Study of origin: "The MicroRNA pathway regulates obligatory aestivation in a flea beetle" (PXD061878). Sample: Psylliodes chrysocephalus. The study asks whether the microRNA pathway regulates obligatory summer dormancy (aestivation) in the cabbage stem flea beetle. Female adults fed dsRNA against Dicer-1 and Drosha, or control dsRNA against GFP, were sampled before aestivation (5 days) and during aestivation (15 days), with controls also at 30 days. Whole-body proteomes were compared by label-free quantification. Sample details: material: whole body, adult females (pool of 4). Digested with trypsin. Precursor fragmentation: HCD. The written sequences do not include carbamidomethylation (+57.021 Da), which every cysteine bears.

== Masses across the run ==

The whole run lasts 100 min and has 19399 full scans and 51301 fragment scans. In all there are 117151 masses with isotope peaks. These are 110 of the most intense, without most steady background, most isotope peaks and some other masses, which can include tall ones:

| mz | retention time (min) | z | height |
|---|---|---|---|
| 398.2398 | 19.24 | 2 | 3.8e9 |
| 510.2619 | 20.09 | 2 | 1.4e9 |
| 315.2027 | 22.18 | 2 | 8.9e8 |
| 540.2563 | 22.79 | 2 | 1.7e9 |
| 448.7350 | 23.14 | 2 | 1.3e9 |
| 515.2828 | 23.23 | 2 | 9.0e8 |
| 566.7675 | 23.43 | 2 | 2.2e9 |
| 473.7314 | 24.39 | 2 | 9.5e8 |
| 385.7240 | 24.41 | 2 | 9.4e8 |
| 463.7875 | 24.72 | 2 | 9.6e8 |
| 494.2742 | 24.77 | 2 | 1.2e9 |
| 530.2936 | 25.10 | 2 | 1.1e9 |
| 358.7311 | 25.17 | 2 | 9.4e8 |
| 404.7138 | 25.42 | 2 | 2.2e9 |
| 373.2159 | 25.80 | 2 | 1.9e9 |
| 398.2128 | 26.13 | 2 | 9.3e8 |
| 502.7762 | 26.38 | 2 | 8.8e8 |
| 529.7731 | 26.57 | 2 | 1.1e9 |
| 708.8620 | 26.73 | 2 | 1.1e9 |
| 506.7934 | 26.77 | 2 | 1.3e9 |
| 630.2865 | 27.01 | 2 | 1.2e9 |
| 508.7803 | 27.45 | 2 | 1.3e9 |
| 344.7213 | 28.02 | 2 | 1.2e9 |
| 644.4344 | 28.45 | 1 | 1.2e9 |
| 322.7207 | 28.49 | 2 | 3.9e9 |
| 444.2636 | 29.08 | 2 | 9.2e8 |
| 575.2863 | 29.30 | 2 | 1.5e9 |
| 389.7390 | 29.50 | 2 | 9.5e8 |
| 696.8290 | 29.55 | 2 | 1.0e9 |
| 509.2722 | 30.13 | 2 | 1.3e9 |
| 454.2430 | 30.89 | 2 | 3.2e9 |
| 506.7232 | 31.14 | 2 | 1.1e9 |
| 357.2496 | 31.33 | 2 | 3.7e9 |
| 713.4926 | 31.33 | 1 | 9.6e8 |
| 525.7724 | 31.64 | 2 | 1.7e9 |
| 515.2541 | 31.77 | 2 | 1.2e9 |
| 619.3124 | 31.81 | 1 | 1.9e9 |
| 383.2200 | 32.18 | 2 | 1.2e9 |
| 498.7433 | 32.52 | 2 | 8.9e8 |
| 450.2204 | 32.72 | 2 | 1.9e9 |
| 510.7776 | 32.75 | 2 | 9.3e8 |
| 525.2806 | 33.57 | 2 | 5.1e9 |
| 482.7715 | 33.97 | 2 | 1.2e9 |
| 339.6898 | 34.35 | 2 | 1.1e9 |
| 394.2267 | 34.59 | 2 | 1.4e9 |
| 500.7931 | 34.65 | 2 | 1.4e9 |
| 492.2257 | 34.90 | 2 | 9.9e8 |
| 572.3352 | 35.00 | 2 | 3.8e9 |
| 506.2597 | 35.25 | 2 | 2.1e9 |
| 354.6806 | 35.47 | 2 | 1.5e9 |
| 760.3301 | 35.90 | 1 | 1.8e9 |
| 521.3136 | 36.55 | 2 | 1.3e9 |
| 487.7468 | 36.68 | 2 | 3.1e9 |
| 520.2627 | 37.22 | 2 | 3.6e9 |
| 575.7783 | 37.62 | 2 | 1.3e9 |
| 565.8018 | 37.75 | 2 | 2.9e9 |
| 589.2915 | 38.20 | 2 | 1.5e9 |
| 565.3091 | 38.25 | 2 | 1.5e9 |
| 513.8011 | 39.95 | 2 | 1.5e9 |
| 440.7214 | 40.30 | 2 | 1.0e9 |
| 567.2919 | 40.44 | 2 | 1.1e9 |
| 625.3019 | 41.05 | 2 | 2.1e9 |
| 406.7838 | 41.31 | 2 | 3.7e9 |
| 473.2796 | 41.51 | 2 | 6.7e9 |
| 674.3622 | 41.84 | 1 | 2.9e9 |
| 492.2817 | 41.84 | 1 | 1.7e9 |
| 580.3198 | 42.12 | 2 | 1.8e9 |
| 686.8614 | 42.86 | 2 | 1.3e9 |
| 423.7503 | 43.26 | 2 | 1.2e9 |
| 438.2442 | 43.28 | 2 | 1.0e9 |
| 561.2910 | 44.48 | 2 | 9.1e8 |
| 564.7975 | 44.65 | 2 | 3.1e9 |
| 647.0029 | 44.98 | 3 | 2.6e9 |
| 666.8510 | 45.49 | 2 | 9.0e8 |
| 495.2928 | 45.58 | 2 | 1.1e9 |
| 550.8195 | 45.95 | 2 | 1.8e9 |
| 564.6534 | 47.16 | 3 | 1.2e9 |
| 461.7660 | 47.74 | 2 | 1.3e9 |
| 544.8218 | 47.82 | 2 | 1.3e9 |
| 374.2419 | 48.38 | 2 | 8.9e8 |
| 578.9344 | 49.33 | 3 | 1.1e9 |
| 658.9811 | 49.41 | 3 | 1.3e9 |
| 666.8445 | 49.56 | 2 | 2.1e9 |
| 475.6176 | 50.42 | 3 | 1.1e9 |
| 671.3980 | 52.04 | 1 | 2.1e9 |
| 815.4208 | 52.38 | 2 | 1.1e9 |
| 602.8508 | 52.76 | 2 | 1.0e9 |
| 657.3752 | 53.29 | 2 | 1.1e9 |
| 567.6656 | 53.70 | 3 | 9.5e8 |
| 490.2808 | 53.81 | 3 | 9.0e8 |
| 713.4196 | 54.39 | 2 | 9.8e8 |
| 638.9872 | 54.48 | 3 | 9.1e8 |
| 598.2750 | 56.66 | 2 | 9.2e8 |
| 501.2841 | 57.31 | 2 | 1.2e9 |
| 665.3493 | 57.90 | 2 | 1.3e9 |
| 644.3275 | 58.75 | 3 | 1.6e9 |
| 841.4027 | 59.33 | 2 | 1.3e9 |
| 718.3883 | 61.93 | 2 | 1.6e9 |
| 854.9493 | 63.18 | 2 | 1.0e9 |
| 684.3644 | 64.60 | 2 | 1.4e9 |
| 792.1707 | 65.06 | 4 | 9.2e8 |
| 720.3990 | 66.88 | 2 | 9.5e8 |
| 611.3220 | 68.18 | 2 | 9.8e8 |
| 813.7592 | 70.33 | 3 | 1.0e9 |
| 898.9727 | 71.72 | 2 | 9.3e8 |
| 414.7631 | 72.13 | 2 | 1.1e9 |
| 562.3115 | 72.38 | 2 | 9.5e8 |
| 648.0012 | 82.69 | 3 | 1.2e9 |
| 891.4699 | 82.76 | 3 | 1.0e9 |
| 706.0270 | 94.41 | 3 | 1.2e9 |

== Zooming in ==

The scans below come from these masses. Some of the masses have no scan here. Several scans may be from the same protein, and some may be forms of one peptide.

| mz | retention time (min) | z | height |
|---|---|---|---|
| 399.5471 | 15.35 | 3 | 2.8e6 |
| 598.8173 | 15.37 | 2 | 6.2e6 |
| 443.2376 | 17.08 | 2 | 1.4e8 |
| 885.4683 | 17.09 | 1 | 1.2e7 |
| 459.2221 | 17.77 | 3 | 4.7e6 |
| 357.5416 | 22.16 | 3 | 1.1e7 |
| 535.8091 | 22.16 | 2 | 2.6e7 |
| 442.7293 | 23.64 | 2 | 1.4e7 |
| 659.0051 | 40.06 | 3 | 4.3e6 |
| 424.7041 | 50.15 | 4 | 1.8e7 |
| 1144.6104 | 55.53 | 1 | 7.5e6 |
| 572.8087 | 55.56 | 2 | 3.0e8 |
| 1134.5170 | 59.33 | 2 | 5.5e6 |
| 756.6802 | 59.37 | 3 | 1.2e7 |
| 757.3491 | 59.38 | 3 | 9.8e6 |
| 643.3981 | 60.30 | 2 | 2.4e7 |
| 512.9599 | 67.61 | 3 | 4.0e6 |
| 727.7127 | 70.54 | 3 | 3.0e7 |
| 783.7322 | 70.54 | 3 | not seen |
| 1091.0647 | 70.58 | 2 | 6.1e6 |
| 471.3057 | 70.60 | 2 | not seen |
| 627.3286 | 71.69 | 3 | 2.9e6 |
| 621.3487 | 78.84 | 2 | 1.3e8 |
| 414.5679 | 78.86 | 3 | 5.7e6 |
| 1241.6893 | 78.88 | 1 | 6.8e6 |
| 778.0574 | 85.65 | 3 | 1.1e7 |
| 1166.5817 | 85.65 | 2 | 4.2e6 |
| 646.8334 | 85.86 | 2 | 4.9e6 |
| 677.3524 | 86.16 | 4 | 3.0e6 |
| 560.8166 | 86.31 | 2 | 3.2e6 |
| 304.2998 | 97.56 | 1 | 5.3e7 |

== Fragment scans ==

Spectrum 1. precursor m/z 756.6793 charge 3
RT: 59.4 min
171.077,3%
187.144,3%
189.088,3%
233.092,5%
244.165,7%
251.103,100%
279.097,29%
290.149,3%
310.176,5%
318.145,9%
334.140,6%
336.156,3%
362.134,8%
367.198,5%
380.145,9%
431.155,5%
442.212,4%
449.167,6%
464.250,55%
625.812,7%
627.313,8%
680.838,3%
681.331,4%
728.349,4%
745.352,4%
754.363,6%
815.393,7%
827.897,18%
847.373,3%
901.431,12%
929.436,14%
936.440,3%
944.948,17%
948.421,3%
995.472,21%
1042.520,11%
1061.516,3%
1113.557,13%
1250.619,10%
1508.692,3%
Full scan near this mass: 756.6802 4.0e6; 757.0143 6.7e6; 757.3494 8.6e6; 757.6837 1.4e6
Labelled peaks: 310.176 is y2 +YK | 367.198 is y3 +G | 464.250 is y4 +P | 627.313 is y5 +Y | 815.393 is y7 +ST | 929.436 is y8 +N | 1042.520 is y9 +L | 1113.557 is y10 +A | 1250.619 is y11 +H | 625.812 is y11(2+) | 754.363 is y13(2+) +EQ | 827.897 is y14(2+) +F | 901.431 is y15(2+) +F | 944.948 is y16(2+) +S | 995.472 is y17(2+) +T | 279.097 is b2 +DY | 380.145 is b3 +T | 680.838 is y12-H2O(2+) | 681.331 is y12-NH3(2+) | 745.352 is y13-H2O(2+) | 936.440 is y16-NH3(2+) | 362.134 is b3-H2O | 449.167 is b4-H2O | 251.103 is a2 | 171.077 is TS-H2O internal | 189.088 is TS internal | 318.145 is YPG internal | 336.156 is TSF internal
Assignment: DYTSFFEQHALNSTYPGYK 0.99

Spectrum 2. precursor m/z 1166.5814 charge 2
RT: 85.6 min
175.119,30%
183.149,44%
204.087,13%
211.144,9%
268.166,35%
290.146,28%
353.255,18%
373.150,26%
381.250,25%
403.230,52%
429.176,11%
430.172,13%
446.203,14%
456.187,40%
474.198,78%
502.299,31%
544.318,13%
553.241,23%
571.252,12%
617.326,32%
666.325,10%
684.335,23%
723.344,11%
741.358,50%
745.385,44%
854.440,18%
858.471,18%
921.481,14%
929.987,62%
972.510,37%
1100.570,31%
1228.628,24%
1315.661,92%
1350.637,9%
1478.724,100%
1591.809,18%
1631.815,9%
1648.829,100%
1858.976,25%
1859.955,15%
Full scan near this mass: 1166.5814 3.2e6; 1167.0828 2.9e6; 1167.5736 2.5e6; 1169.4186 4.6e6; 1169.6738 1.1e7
Labelled peaks: 175.119 is y1 +R | 290.146 is y2 +D | 403.230 is y3 +L | 502.299 is y4 +V | 617.326 is y5 +D | 745.385 is y6 +Q | 858.471 is y7 +I | 972.510 is y8 +N | 1100.570 is y9 +Q | 1228.628 is y10 +Q | 1315.661 is y11 +S | 1478.724 is y12 +Y | 1591.809 is y13 +L | 1648.829 is y14 +G | 1858.976 is y16 +PI | 929.987 is y16(2+) | 373.150 is b3 +[Gln->pyro-Glu]-QFN | 474.198 is b4 +T | 571.252 is b5 +P | 684.335 is b6 +I | 741.358 is b7 +G | 854.440 is b8 +L | 1631.815 is y14-NH3 | 921.481 is y16-NH3(2+) | 456.187 is b4-H2O | 553.241 is b5-H2O | 666.325 is b6-H2O | 723.344 is b7-H2O | 446.203 is a4 | 183.149 is PI-CO internal | 211.144 is PI internal | 268.166 is PIG internal | 381.250 is PIGL internal
Assignment: [Gln->pyro-Glu]-QFNTPIGLYSQQNIQDVLDR 0.99

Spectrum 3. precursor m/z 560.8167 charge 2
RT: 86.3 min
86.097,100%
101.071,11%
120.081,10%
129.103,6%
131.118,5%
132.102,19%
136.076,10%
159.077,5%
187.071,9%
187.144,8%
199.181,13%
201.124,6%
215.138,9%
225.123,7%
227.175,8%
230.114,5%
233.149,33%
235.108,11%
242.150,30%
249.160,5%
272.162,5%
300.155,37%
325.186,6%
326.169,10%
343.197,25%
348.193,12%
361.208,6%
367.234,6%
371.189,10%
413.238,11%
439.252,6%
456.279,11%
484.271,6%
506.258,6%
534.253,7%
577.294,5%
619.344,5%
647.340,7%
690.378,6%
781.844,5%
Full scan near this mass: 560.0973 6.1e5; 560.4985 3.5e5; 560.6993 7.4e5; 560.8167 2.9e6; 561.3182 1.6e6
Labelled peaks: 132.102 is y1 +I | 233.149 is y2 +T | 361.208 is y3 +Q | 187.071 is b2 +AD | 300.155 is b3 +L | 413.238 is b4 +I | 484.271 is b5 +A | 647.340 is b6 +Y | 215.138 is y2-H2O | 343.197 is y3-H2O | 456.279 is y4-H2O | 619.344 is y5-H2O | 690.378 is y6-H2O | 159.077 is a2 | 272.162 is a3 | 199.181 is LI-CO internal | 227.175 is LI internal | 230.114 is QT internal | 235.108 is AY internal | 242.150 is LQ internal | 348.193 is IAY internal | 506.258 is YLQT internal | 86.097 is immonium L/I | 101.071 is immonium Q | 136.076 is immonium Y
Assignment: ADLIAYLQTI 0.99

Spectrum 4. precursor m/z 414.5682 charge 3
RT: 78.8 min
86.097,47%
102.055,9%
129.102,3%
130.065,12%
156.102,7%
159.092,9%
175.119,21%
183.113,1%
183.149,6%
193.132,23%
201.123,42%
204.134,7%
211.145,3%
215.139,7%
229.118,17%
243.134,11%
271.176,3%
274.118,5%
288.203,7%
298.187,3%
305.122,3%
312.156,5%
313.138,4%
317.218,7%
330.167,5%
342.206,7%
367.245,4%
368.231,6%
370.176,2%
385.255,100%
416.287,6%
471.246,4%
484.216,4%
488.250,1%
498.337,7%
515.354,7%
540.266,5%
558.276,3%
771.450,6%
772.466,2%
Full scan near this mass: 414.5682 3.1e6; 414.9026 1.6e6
Labelled peaks: 175.119 is y1 +R | 288.203 is y2 +I | 385.255 is y3 +P | 193.132 is y3(2+) | 498.337 is y4 +I | 771.450 is y6 +SW | 229.118 is b2 +DI | 342.206 is b3 +L | 471.246 is b4 +E | 558.276 is b5 +S | 271.176 is y2-NH3 | 367.245 is y3-H2O | 368.231 is y3-NH3 | 540.266 is b5-H2O | 201.123 is a2 | 183.149 is IP-CO internal | 211.145 is IP internal | 215.139 is LE-CO internal | 243.134 is LE internal | 274.118 is SW internal | 312.156 is LES-H2O internal | 330.167 is LES internal | 86.097 is immonium L/I | 102.055 is immonium E | 159.092 is immonium W
Assignment: DILESWIPIR 0.99

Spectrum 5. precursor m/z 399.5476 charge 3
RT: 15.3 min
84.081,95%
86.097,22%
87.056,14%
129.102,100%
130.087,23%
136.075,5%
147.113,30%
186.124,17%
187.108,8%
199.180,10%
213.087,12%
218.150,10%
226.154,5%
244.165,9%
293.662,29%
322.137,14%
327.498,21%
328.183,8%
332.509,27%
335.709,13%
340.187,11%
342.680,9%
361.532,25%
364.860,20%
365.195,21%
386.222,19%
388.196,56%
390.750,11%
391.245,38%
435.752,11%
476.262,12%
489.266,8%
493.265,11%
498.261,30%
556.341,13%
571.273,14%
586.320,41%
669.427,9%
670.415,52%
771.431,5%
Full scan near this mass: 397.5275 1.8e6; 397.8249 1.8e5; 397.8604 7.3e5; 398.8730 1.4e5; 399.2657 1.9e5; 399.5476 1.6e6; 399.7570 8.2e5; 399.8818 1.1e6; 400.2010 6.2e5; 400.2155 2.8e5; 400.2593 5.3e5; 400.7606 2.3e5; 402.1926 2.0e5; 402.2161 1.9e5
Labelled peaks: 147.113 is y1 +K | 489.266 is y4 +DNL | 586.320 is y5 +P | 293.662 is y5(2+) | 771.431 is y7 +GK | 386.222 is y7(2+) | 435.752 is y8(2+) +V | 493.265 is y9(2+) +D | 361.532 is y10(3+) +P | 129.102 is y1-H2O | 130.087 is y1-NH3 | 87.056 is a1 | 84.081 is immonium K-NH3 | 86.097 is immonium L/I
Assignment: NPDVGKPDNLK 0.99

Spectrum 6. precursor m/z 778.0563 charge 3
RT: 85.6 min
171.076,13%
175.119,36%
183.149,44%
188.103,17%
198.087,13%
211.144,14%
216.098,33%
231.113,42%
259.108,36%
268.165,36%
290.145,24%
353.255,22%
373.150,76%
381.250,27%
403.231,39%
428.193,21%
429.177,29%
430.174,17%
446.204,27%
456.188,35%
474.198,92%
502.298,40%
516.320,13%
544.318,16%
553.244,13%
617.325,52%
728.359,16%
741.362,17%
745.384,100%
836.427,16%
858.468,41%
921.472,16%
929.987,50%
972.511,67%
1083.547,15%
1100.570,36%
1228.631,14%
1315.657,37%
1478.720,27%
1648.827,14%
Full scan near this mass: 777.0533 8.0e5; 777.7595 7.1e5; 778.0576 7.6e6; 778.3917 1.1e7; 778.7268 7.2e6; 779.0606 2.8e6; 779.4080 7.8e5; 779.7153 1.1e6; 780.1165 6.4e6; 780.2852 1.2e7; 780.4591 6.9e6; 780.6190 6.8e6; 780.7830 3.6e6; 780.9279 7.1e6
The same neutral mass as scan 2, at another charge and at about the same time. The peaks in common include that scan's y7, y8, y9, y10, y11, y12, y14 and y16(2+).
Labelled peaks: 175.119 is y1 +R | 290.145 is y2 +D | 403.231 is y3 +L | 502.298 is y4 +V | 617.325 is y5 +D | 745.384 is y6 +Q | 858.468 is y7 +I | 972.511 is y8 +N | 1100.570 is y9 +Q | 1228.631 is y10 +Q | 1315.657 is y11 +S | 1478.720 is y12 +Y | 1648.827 is y14 +GL | 929.987 is y16(2+) +PI | 259.108 is b2 +[Gln->pyro-Glu]-QF | 373.150 is b3 +N | 474.198 is b4 +T | 741.362 is b7 +PIG | 728.359 is y6-NH3 | 1083.547 is y9-NH3 | 921.472 is y16-NH3(2+) | 456.188 is b4-H2O | 553.244 is b5-H2O | 836.427 is b8-H2O | 231.113 is a2 | 446.204 is a4 | 183.149 is PI-CO internal | 188.103 is NT-CO internal | 198.087 is NT-H2O internal | 211.144 is PI internal | 216.098 is NT internal | 268.165 is PIG internal | 381.250 is PIGL internal
Assignment: [Gln->pyro-Glu]-QFNTPIGLYSQQNIQDVLDR 0.99

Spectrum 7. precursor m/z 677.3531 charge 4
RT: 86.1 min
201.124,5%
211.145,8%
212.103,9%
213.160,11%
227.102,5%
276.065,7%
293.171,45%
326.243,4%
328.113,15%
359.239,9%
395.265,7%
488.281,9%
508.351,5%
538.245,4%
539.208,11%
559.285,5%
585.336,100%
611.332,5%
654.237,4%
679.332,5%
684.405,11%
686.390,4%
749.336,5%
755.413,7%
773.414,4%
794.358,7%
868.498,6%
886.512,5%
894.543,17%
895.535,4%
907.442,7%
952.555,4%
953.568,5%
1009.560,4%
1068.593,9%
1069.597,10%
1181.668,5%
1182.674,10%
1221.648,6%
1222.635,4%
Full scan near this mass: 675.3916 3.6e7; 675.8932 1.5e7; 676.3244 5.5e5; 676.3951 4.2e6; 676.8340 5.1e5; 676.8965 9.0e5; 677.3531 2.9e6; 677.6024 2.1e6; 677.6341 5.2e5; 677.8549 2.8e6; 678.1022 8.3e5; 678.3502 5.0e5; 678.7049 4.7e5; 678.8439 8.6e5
Labelled peaks: 359.239 is y3 +IAR | 488.281 is y4 +E | 585.336 is y5 +P | 293.171 is y5(2+) | 684.405 is y6 +V | 894.543 is y8 +PL | 1009.560 is y9 +D | 1221.648 is y11 +PD | 611.332 is y11(2+) | 213.160 is b2 +VL | 326.243 is b3 +L | 686.390 is b6 +SIC | 773.414 is b7 +S | 886.512 is b8 +L | 395.265 is b4-H2O | 508.351 is b5-H2O | 755.413 is b7-H2O | 868.498 is b8-H2O | 201.124 is LS internal | 211.145 is PL internal | 212.103 is PN internal | 227.102 is PE internal | 276.065 is CD internal | 328.113 is PDD internal | 539.208 is PNPDD internal
Assignment: VLLSICSLLCDPNPDDPLVPEIAR 0.99

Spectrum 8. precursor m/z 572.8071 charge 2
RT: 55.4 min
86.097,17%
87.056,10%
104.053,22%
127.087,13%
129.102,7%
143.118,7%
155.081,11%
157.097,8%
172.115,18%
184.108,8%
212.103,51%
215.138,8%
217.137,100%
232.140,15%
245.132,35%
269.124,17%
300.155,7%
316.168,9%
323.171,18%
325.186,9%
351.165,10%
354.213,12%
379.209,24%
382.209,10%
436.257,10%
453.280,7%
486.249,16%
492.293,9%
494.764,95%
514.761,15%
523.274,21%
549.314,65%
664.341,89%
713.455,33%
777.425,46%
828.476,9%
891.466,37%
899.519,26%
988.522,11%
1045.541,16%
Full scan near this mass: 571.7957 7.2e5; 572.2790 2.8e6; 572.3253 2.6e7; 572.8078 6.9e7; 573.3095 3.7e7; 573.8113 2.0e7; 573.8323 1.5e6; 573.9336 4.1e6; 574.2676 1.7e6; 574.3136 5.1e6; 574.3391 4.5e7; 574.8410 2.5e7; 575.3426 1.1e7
Labelled peaks: 232.140 is y2 +GR | 379.209 is y3 +F | 492.293 is y4 +L | 549.314 is y5 +G | 664.341 is y6 +N[Deamidated] | 777.425 is y7 +L | 891.466 is y8 +N | 988.522 is y9 +P | 494.764 is y9(2+) | 1045.541 is y10 +G | 523.274 is y10(2+) | 157.097 is b2 +VG | 486.249 is y9-NH3(2+) | 514.761 is y10-NH3(2+) | 351.165 is b4-NH3 | 129.102 is a2 | 127.087 is GP-CO internal | 155.081 is GP internal | 184.108 is PN-CO internal | 212.103 is PN internal | 269.124 is GPN internal | 325.186 is PNL internal | 382.209 is GPNL internal | 86.097 is immonium L/I | 87.056 is immonium N
Assignment: VGPNLN[Deamidated]GLFGR 0.99

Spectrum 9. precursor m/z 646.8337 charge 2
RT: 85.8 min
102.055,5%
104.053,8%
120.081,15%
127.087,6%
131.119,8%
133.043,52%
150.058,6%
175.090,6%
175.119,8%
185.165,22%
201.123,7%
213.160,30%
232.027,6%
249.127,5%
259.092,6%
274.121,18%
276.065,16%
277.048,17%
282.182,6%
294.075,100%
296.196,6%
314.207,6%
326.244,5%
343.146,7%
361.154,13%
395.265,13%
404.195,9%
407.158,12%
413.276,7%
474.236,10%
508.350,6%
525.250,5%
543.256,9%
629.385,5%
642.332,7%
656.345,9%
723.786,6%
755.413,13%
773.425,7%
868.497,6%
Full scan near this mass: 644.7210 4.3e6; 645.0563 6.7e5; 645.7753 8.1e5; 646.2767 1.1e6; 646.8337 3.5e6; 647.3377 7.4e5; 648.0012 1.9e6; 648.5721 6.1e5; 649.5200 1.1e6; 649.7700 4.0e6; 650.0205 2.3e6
Relative to scan 7, this peptide measures about 1413.73 Da lighter. Shared peaks include scan 7's b2, b3 and b7.
Labelled peaks: 294.075 is y2 +CD | 407.158 is y3 +L | 213.160 is b2 +VL | 326.244 is b3 +L | 413.276 is b4 +S | 773.425 is b7 +ICS | 276.065 is y2-H2O | 395.265 is b4-H2O | 508.350 is b5-H2O | 755.413 is b7-H2O | 868.497 is b8-H2O | 185.165 is a2 | 201.123 is LS internal | 274.121 is IC internal | 296.196 is LLS-H2O internal | 314.207 is LLS internal | 343.146 is SIC-H2O internal | 361.154 is SIC internal | 474.236 is LSIC internal | 133.043 is immonium C(cam)
Assignment: VLLSICSLLCD 0.99

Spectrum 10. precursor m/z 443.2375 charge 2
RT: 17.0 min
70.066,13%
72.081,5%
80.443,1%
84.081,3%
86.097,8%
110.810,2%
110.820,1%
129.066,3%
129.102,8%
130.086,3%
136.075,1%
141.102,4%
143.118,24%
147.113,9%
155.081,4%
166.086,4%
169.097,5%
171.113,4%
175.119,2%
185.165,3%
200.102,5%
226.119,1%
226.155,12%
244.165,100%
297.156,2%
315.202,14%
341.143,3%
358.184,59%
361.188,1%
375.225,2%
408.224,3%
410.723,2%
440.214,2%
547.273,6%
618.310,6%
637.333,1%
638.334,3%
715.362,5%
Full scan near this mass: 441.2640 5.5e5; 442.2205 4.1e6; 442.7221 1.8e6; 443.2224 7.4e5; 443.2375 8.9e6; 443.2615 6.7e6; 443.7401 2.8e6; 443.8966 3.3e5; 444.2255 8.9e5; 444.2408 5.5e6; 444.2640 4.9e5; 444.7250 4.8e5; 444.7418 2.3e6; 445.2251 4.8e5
Labelled peaks: 147.113 is y1 +K | 375.225 is y3 +VE | 547.273 is y5 +GD | 618.310 is y6 +A | 715.362 is y7 +P | 358.184 is y7(2+) | 171.113 is b2 +GI | 129.102 is y1-H2O | 130.086 is y1-NH3 | 143.118 is a2 | 129.066 is AG internal | 141.102 is PA-CO internal | 169.097 is PA internal | 226.119 is PAG internal | 341.143 is PAGD internal | 440.214 is PAGDV internal | 70.066 is immonium P | 72.081 is immonium V | 84.081 is immonium K-NH3 | 86.097 is immonium L/I
Assignment: GIPAGDVEK 0.99

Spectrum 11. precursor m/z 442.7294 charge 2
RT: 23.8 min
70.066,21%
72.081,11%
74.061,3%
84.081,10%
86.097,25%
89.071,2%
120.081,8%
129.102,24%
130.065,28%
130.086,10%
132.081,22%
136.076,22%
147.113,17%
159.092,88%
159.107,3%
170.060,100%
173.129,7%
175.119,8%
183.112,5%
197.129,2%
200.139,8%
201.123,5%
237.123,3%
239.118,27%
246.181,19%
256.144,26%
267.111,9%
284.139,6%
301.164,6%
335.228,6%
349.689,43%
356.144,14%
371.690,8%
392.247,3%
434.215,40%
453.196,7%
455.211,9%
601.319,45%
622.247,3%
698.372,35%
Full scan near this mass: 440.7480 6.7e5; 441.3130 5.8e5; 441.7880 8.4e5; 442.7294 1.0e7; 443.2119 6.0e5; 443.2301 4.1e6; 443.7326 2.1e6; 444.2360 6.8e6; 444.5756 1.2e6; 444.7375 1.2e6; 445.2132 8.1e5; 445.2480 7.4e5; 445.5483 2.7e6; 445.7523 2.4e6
Labelled peaks: 147.113 is y1 +K | 246.181 is y2 +V | 601.319 is y5 +PEE | 301.164 is y5(2+) | 698.372 is y6 +P | 349.689 is y6(2+) | 284.139 is b2 +WP | 129.102 is y1-H2O | 130.086 is y1-NH3 | 256.144 is a2 | 434.215 is precursor-NH3(2+) | 356.144 is PEE internal | 453.196 is PPEE internal | 455.211 is PEEV internal | 70.066 is immonium P | 72.081 is immonium V | 84.081 is immonium K-NH3 | 159.092 is immonium W
Assignment: WPPEEVK 0.95

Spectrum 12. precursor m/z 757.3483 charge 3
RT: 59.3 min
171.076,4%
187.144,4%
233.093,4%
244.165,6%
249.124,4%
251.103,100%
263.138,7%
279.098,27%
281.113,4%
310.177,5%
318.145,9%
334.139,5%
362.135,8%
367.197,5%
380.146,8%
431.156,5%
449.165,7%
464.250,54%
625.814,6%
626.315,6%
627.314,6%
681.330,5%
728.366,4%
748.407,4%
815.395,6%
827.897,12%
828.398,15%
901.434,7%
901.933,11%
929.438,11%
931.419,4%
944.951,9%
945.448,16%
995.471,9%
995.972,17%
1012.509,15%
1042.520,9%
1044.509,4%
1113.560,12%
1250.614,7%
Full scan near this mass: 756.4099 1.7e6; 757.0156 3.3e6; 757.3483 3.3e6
Labelled peaks: 310.177 is y2 +YK | 367.197 is y3 +G | 464.250 is y4 +P | 627.314 is y5 +Y | 728.366 is y6 +T | 815.395 is y7 +S | 929.438 is y8 +N | 1042.520 is y9 +L | 1113.560 is y10 +A | 1250.614 is y11 +H | 625.814 is y11(2+) | 827.897 is y14(2+) +FEQ | 901.434 is y15(2+) +F | 944.951 is y16(2+) +S | 995.471 is y17(2+) +T | 279.098 is b2 +DY | 380.146 is b3 +T | 681.330 is y12-NH3(2+) | 362.135 is b3-H2O | 449.165 is b4-H2O | 251.103 is a2 | 318.145 is YPG internal | 626.315 is y11(2+) 13C | 828.398 is y14(2+) 13C | 901.933 is y15(2+) 13C | 945.448 is y16(2+) 13C | 995.972 is y17(2+) 13C
Assignment: DYTSFFEQHALNSTYPGYK at M+2 0.99

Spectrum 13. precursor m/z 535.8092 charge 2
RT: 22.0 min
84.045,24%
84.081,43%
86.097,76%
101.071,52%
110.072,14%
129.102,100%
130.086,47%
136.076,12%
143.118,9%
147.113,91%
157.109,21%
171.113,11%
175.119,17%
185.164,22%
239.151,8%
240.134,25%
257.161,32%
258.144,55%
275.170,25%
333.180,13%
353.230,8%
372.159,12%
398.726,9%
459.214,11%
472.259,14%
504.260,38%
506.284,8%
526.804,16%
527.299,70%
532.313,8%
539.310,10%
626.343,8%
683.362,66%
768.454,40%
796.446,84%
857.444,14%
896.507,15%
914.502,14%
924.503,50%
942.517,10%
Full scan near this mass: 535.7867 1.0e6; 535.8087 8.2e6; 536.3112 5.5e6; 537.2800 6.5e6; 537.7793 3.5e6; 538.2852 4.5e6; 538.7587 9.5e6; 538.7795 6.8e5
Labelled peaks: 147.113 is y1 +K | 275.170 is y2 +Q | 532.313 is y5 +SGL | 914.502 is y8 +PVW | 353.230 is b3 +RPV | 539.310 is b4 +W | 626.343 is b5 +S | 683.362 is b6 +G | 796.446 is b7 +L | 398.726 is b7(2+) | 924.503 is b8 +Q | 129.102 is y1-H2O | 130.086 is y1-NH3 | 257.161 is y2-H2O | 258.144 is y2-NH3 | 896.507 is y8-H2O | 333.180 is b6-H2O(2+) | 768.454 is a7 | 526.804 is precursor-H2O(2+) | 527.299 is precursor-NH3(2+) | 143.118 is GL-CO internal | 171.113 is GL internal | 84.045 is immonium Q-NH3 | 84.081 is immonium K-NH3 | 86.097 is immonium L/I | 101.071 is immonium Q
Assignment: RPVWSGLQK 0.99

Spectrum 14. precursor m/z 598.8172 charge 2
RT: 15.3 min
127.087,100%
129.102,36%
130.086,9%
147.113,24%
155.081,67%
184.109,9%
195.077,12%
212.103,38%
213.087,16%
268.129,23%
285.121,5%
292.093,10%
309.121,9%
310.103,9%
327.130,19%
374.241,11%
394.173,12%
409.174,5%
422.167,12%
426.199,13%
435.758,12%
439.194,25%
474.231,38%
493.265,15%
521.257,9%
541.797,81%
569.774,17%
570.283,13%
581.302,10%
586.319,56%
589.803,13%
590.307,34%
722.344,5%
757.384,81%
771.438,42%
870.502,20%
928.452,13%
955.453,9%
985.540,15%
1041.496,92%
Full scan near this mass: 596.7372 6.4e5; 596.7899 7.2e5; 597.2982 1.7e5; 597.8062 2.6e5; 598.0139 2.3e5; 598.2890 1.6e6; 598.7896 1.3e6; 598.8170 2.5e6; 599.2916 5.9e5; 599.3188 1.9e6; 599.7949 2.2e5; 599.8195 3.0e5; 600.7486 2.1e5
The same neutral mass as scan 5, at another charge and at about the same time. Recurring here: scan 5's y1, y5, y7, y8(2+) and y9(2+).
Labelled peaks: 147.113 is y1 +K | 374.241 is y3 +NL | 586.319 is y5 +PD | 771.438 is y7 +GK | 870.502 is y8 +V | 435.758 is y8(2+) | 985.540 is y9 +D | 493.265 is y9(2+) | 541.797 is y10(2+) +P | 212.103 is b2 +NP | 327.130 is b3 +D | 426.199 is b4 +V | 129.102 is y1-H2O | 130.086 is y1-NH3 | 195.077 is b2-NH3 | 309.121 is b3-H2O | 310.103 is b3-NH3 | 409.174 is b4-NH3 | 184.109 is a2 | 590.307 is precursor-NH3(2+) | 213.087 is PD internal
Assignment: NPDVGKPDNLK 0.99

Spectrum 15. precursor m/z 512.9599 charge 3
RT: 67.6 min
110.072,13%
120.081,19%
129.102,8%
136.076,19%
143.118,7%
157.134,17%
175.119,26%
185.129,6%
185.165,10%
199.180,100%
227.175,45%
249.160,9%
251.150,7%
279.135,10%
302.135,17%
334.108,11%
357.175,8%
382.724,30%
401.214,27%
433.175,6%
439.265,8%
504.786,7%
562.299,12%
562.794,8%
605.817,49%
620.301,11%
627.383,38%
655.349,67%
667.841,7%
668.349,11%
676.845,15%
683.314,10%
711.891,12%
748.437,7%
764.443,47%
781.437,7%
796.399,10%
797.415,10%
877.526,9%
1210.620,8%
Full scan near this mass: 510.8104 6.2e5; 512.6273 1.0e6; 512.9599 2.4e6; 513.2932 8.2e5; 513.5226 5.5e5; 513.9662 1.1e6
Labelled peaks: 175.119 is y1 +R | 401.214 is y3 +PE | 627.383 is y5 +IL | 764.443 is y6 +H | 382.724 is y6(2+) | 877.526 is y7 +L | 439.265 is y7(2+) | 504.786 is y8(2+) +M | 562.299 is y9(2+) +D | 1210.620 is y10 +S | 605.817 is y10(2+) | 655.349 is y11(2+) +V | 711.891 is y12(2+) +L | 227.175 is b2 +LL | 199.180 is a2 | 251.150 is LH internal | 302.135 is VSD internal | 334.108 is SDM internal | 433.175 is VSDM internal | 110.072 is immonium H
Assignment: LLVSDMLHILPER at M+1 0.99

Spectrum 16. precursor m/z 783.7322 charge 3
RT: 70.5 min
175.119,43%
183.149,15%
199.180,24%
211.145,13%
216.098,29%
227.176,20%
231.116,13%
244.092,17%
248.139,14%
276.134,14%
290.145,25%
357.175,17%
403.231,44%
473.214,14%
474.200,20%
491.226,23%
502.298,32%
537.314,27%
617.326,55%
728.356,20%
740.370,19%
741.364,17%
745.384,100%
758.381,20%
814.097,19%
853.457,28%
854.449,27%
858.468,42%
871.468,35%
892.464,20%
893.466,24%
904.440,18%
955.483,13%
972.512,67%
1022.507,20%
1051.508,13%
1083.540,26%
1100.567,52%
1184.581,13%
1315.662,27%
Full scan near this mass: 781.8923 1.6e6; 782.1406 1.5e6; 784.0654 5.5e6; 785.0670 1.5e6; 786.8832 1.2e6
Compared with scan 2, the neutral mass is about 17.03 Da heavier. The peaks in common include that scan's y3, y4, y5, y6, y7, y8, y9 and y11. Shifted by that mass: that scan's b4 to 491.226, b7 to 758.381, b8 to 871.468.
Labelled peaks: 175.119 is y1 +R | 290.145 is y2 +D | 403.231 is y3 +L | 502.298 is y4 +V | 617.326 is y5 +D | 745.384 is y6 +Q | 858.468 is y7 +I | 972.512 is y8 +N | 1100.567 is y9 +Q | 1315.662 is y11 +SQ | 276.134 is b2 +QF | 491.226 is b4 +NT | 758.381 is b7 +PIG | 871.468 is b8 +L | 728.356 is y6-NH3 | 955.483 is y8-NH3 | 1083.540 is y9-NH3 | 473.214 is b4-H2O | 474.200 is b4-NH3 | 740.370 is b7-H2O | 741.364 is b7-NH3 | 853.457 is b8-H2O | 854.449 is b8-NH3 | 248.139 is a2 | 183.149 is PI-CO internal | 211.145 is PI internal | 216.098 is NT internal | 244.092 is QD internal | 357.175 is IQD internal
Assignment: QFNTPIGLYSQQNIQDVLDR 0.99

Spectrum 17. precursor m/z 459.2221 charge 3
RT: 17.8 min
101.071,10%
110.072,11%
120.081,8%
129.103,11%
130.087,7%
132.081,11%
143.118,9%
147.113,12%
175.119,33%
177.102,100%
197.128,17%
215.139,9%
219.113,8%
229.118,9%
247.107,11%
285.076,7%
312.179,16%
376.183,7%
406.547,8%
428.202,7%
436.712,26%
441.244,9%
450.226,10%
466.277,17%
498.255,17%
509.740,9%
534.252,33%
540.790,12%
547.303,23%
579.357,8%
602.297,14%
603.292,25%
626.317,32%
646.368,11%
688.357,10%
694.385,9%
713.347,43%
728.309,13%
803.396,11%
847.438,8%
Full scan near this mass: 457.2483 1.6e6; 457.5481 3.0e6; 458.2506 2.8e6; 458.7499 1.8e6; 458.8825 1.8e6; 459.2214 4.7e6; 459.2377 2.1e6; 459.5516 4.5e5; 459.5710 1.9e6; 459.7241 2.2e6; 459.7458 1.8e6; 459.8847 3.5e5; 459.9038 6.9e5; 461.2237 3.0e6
Labelled peaks: -
Assignment: unidentified

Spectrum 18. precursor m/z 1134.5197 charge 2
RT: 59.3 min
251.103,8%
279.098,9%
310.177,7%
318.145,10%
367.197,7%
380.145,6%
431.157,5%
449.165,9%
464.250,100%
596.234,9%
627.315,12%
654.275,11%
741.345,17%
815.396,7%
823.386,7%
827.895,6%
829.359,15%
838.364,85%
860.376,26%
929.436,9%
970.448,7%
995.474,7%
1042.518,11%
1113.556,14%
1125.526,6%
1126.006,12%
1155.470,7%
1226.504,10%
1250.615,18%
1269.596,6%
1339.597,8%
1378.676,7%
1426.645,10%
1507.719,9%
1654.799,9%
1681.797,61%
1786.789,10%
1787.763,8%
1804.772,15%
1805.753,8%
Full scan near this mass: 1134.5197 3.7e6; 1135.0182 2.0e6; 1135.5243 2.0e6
The same neutral mass as scan 1, at another charge and at about the same time. Recurring here: scan 1's y5, y7, y8, y9, y10, y11, y14(2+) and y17(2+).
Labelled peaks: 310.177 is y2 +YK | 367.197 is y3 +G | 464.250 is y4 +P | 627.315 is y5 +Y | 815.396 is y7 +ST | 929.436 is y8 +N | 1042.518 is y9 +L | 1113.556 is y10 +A | 1250.615 is y11 +H | 1378.676 is y12 +Q | 1507.719 is y13 +E | 1654.799 is y14 +F | 827.895 is y14(2+) | 995.474 is y17(2+) +TSF | 279.098 is b2 +DY | 380.145 is b3 +T | 1155.470 is b9 | 1226.504 is b10 +A | 1339.597 is b11 +L | 1804.772 is b15 | 449.165 is b4-H2O | 596.234 is b5-H2O | 1786.789 is b15-H2O | 1787.763 is b15-NH3 | 251.103 is a2 | 1126.006 is precursor-NH3(2+) | 318.145 is YPG internal
Assignment: DYTSFFEQHALNSTYPGYK 0.99

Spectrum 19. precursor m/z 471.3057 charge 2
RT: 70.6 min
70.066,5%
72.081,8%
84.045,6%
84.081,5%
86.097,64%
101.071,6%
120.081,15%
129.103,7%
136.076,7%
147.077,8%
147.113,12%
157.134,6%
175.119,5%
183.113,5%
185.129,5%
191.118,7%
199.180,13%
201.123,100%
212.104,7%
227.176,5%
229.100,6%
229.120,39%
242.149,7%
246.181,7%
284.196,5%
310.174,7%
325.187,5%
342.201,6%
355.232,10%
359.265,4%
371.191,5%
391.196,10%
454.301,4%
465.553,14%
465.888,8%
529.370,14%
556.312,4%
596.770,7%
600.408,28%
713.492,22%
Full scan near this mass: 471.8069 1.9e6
Labelled peaks: 147.113 is y1 +K | 246.181 is y2 +V | 359.265 is y3 +L | 529.370 is y5 +GL | 600.408 is y6 +A | 713.492 is y7 +L | 229.120 is b2 +DL | 342.201 is b3 +L | 129.103 is y1-H2O | 201.123 is a2 | 157.134 is LA-CO internal | 185.129 is LA internal | 199.180 is LL-CO internal | 227.176 is LL internal | 242.149 is LAG internal | 284.196 is GLL internal | 355.232 is LLAG internal | 72.081 is immonium V | 84.081 is immonium K-NH3 | 86.097 is immonium L/I
Assignment: DLLAGLLVK 0.99

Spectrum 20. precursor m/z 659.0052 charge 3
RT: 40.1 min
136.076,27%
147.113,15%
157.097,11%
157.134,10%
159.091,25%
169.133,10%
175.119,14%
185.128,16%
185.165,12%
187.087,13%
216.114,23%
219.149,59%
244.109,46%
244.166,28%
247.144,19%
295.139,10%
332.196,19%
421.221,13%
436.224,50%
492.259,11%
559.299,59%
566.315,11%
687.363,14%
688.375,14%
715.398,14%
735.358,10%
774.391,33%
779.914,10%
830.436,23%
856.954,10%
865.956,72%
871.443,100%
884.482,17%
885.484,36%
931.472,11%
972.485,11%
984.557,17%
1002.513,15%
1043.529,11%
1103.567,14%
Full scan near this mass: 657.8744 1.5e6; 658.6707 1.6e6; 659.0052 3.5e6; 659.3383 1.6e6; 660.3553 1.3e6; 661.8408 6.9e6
Labelled peaks: 175.119 is y1 +R | 559.299 is y4 +PTW | 687.363 is y5 +Q | 774.391 is y6 +S | 871.443 is y7 +P | 436.224 is y7(2+) | 972.485 is y8 +T | 1043.529 is y9 +A | 830.436 is y15(2+) | 865.956 is y16(2+) +A | 244.109 is b2 +GW | 735.358 is b7 | 931.472 is b9 +PV | 1002.513 is b10 +A | 1103.567 is b11 +T | 856.954 is y16-H2O(2+) | 216.114 is a2 | 421.221 is PVHS internal | 159.091 is immonium W
Assignment: GWAPVHSPVATPSQPTWR at M+1 0.99

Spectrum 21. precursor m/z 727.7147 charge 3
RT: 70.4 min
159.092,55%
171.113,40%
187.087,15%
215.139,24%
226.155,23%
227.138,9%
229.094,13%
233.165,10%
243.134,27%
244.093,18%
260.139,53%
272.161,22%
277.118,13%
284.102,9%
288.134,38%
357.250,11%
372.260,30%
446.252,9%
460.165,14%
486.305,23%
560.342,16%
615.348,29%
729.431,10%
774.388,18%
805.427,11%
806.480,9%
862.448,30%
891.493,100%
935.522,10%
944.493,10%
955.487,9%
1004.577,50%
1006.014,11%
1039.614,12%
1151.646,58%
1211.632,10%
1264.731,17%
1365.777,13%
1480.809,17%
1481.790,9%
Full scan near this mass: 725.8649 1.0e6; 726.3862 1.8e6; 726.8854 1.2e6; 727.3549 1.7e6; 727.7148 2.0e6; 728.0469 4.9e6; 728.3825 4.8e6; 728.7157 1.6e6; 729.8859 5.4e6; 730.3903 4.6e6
Labelled peaks: 372.260 is y3 +PKK | 486.305 is y4 +N | 615.348 is y5 +E | 891.493 is y7 +YL | 446.252 is y7(2+) | 1004.577 is y8 +I | 1151.646 is y9 +F | 1264.731 is y10 +L | 1365.777 is y11 +T | 1480.809 is y12 +D | 805.427 is y13(2+) +E | 862.448 is y14(2+) +N | 955.487 is y15(2+) +W | 1006.014 is y16(2+) +T | 171.113 is b2 +GI | 272.161 is b3 +T | 215.139 is IT internal | 226.155 is PK internal | 243.134 is LE internal | 244.093 is NE internal | 260.139 is TW-CO internal | 288.134 is TW internal | 460.165 is NEDT internal | 159.092 is immonium W
Assignment: GITWNEDTLFIYLENPKK 0.99

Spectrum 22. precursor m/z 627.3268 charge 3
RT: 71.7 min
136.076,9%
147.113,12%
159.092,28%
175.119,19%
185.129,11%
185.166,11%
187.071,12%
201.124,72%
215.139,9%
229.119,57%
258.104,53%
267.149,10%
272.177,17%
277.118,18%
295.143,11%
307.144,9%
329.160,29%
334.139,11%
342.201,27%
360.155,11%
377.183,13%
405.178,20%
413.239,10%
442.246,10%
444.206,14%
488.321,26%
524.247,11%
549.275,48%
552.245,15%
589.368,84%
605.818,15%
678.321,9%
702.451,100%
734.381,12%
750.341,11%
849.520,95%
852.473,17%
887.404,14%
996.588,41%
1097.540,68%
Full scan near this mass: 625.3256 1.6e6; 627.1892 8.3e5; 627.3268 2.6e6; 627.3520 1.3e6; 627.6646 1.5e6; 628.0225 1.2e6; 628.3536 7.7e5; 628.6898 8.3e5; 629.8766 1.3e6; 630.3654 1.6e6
Labelled peaks: 147.113 is y1 +K | 307.144 is y2 +C | 750.341 is y6 | 887.404 is y7 +H | 444.206 is y7(2+) | 1097.540 is y9 +PI | 549.275 is y9(2+) | 605.818 is y10(2+) +I | 734.381 is y12(2+) +AW | 229.119 is b2 +DL | 342.201 is b3 +L | 413.239 is b4 +A | 201.124 is a2 | 329.160 is AAW internal | 442.246 is LAAW internal | 678.321 is PIHSQD internal | 159.092 is immonium W
Assignment: DLLAAWIPIHSQDICK 0.99
Another precursor seems to contribute: AGEFFITSILR/2 at m/z 627.35, with 175.119 is y1 | 405.178 is b4 | 488.321 is y4 | 552.245 is b5 | 589.368 is y5 | 702.451 is y6 | 849.520 is y7 | 996.588 is y8

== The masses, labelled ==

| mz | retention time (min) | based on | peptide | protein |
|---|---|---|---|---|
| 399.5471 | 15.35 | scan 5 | NPDVGKPDNLK | Zasp-like motif domain-containing protein (A0A9P0GDG0) |
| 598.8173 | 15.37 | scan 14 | NPDVGKPDNLK | Zasp-like motif domain-containing protein (A0A9P0GDG0) |
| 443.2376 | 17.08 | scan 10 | GIPAGDVEK | Cytochrome c domain-containing protein (A0A9P0CIY4) |
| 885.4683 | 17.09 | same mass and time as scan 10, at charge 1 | GIPAGDVEK | Cytochrome c domain-containing protein (A0A9P0CIY4) |
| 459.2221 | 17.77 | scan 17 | unlabelled | - |
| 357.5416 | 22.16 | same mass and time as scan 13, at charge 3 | RPVWSGLQK | NADH dehydrogenase [ubiquinone] 1 subunit C2 (A0A9P0GCW5) |
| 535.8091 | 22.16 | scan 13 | RPVWSGLQK | NADH dehydrogenase [ubiquinone] 1 subunit C2 (A0A9P0GCW5) |
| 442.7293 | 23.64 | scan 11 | WPPEEVK | Zasp-like motif domain-containing protein (A0A9P0GDG0) |
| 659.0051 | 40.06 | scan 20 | GWAPVHSPVATPSQPTWR at M+1 | Zasp-like motif domain-containing protein (A0A9P0GDG0) |
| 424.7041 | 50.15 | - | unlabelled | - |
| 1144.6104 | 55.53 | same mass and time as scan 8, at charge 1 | VGPNLN[Deamidated]GLFGR | Cytochrome c domain-containing protein (A0A9P0CIY4) |
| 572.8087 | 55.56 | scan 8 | VGPNLN[Deamidated]GLFGR | Cytochrome c domain-containing protein (A0A9P0CIY4) |
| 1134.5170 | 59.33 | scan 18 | DYTSFFEQHALNSTYPGYK | Zasp-like motif domain-containing protein (A0A9P0GDG0) |
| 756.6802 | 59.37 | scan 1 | DYTSFFEQHALNSTYPGYK | Zasp-like motif domain-containing protein (A0A9P0GDG0) |
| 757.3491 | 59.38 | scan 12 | DYTSFFEQHALNSTYPGYK at M+2 | Zasp-like motif domain-containing protein (A0A9P0GDG0) |
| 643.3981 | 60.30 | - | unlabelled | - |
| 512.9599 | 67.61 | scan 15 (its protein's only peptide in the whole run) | LLVSDMLHILPER at M+1 | Ribosomal protein S6 kinase (A0A9P0G7B5) (rests on one peptide) |
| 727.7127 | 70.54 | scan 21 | GITWNEDTLFIYLENPKK | Cytochrome c domain-containing protein (A0A9P0CIY4) |
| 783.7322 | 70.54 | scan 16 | QFNTPIGLYSQQNIQDVLDR | Zasp-like motif domain-containing protein (A0A9P0GDG0) |
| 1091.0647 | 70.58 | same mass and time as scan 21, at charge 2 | GITWNEDTLFIYLENPKK | Cytochrome c domain-containing protein (A0A9P0CIY4) |
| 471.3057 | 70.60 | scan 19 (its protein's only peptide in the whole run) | DLLAGLLVK | non-specific serine/threonine protein kinase (A0A9P0D2S4) (rests on one peptide) |
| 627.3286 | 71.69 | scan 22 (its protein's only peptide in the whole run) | DLLAAWIPIHSQDICK | Uncharacterized protein (A0A9P0DBA3) (rests on one peptide) |
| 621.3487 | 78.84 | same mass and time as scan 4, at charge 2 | DILESWIPIR | NADH dehydrogenase [ubiquinone] 1 subunit C2 (A0A9P0GCW5) |
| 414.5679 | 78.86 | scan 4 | DILESWIPIR | NADH dehydrogenase [ubiquinone] 1 subunit C2 (A0A9P0GCW5) |
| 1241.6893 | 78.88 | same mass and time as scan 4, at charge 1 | DILESWIPIR | NADH dehydrogenase [ubiquinone] 1 subunit C2 (A0A9P0GCW5) |
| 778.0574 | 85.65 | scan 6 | [Gln->pyro-Glu]-QFNTPIGLYSQQNIQDVLDR | Zasp-like motif domain-containing protein (A0A9P0GDG0) |
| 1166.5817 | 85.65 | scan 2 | [Gln->pyro-Glu]-QFNTPIGLYSQQNIQDVLDR | Zasp-like motif domain-containing protein (A0A9P0GDG0) |
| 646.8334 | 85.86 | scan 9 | VLLSICSLLCD | E2 ubiquitin-conjugating enzyme (A0A9P0G1Z5) |
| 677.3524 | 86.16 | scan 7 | VLLSICSLLCDPNPDDPLVPEIAR | E2 ubiquitin-conjugating enzyme (A0A9P0G1Z5) |
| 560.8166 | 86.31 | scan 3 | ADLIAYLQTI | a variant or close relative of Cytochrome c domain-containing protein (A0A9P0CIY4) |
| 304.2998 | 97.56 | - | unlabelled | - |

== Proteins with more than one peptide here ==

- Scans 1, 2, 5, 6, 11, 12, 14, 16, 18 and 20: 5 peptides of Zasp-like motif domain-containing protein (PSYICH_LOCUS12608, A0A9P0GDG0). These scans cover residues 8-27, 43-53, 227-244, 563-569 and 596-614 of its 625 residues.
- Scans 3, 8, 10 and 21: 4 peptides of Cytochrome c domain-containing protein (PSYICH_LOCUS1919, A0A9P0CIY4) or of its close relatives.
- Scans 4 and 13: 2 peptides of NADH dehydrogenase [ubiquinone] 1 subunit C2 (PSYICH_LOCUS5992, A0A9P0GCW5). These scans cover residues 51-59 and 110-119 of its 119 residues.
- Scans 7 and 9: 2 peptides of E2 ubiquitin-conjugating enzyme (PSYICH_LOCUS1050, A0A9P0G1Z5). These scans cover residues 178-201 of its 223 residues.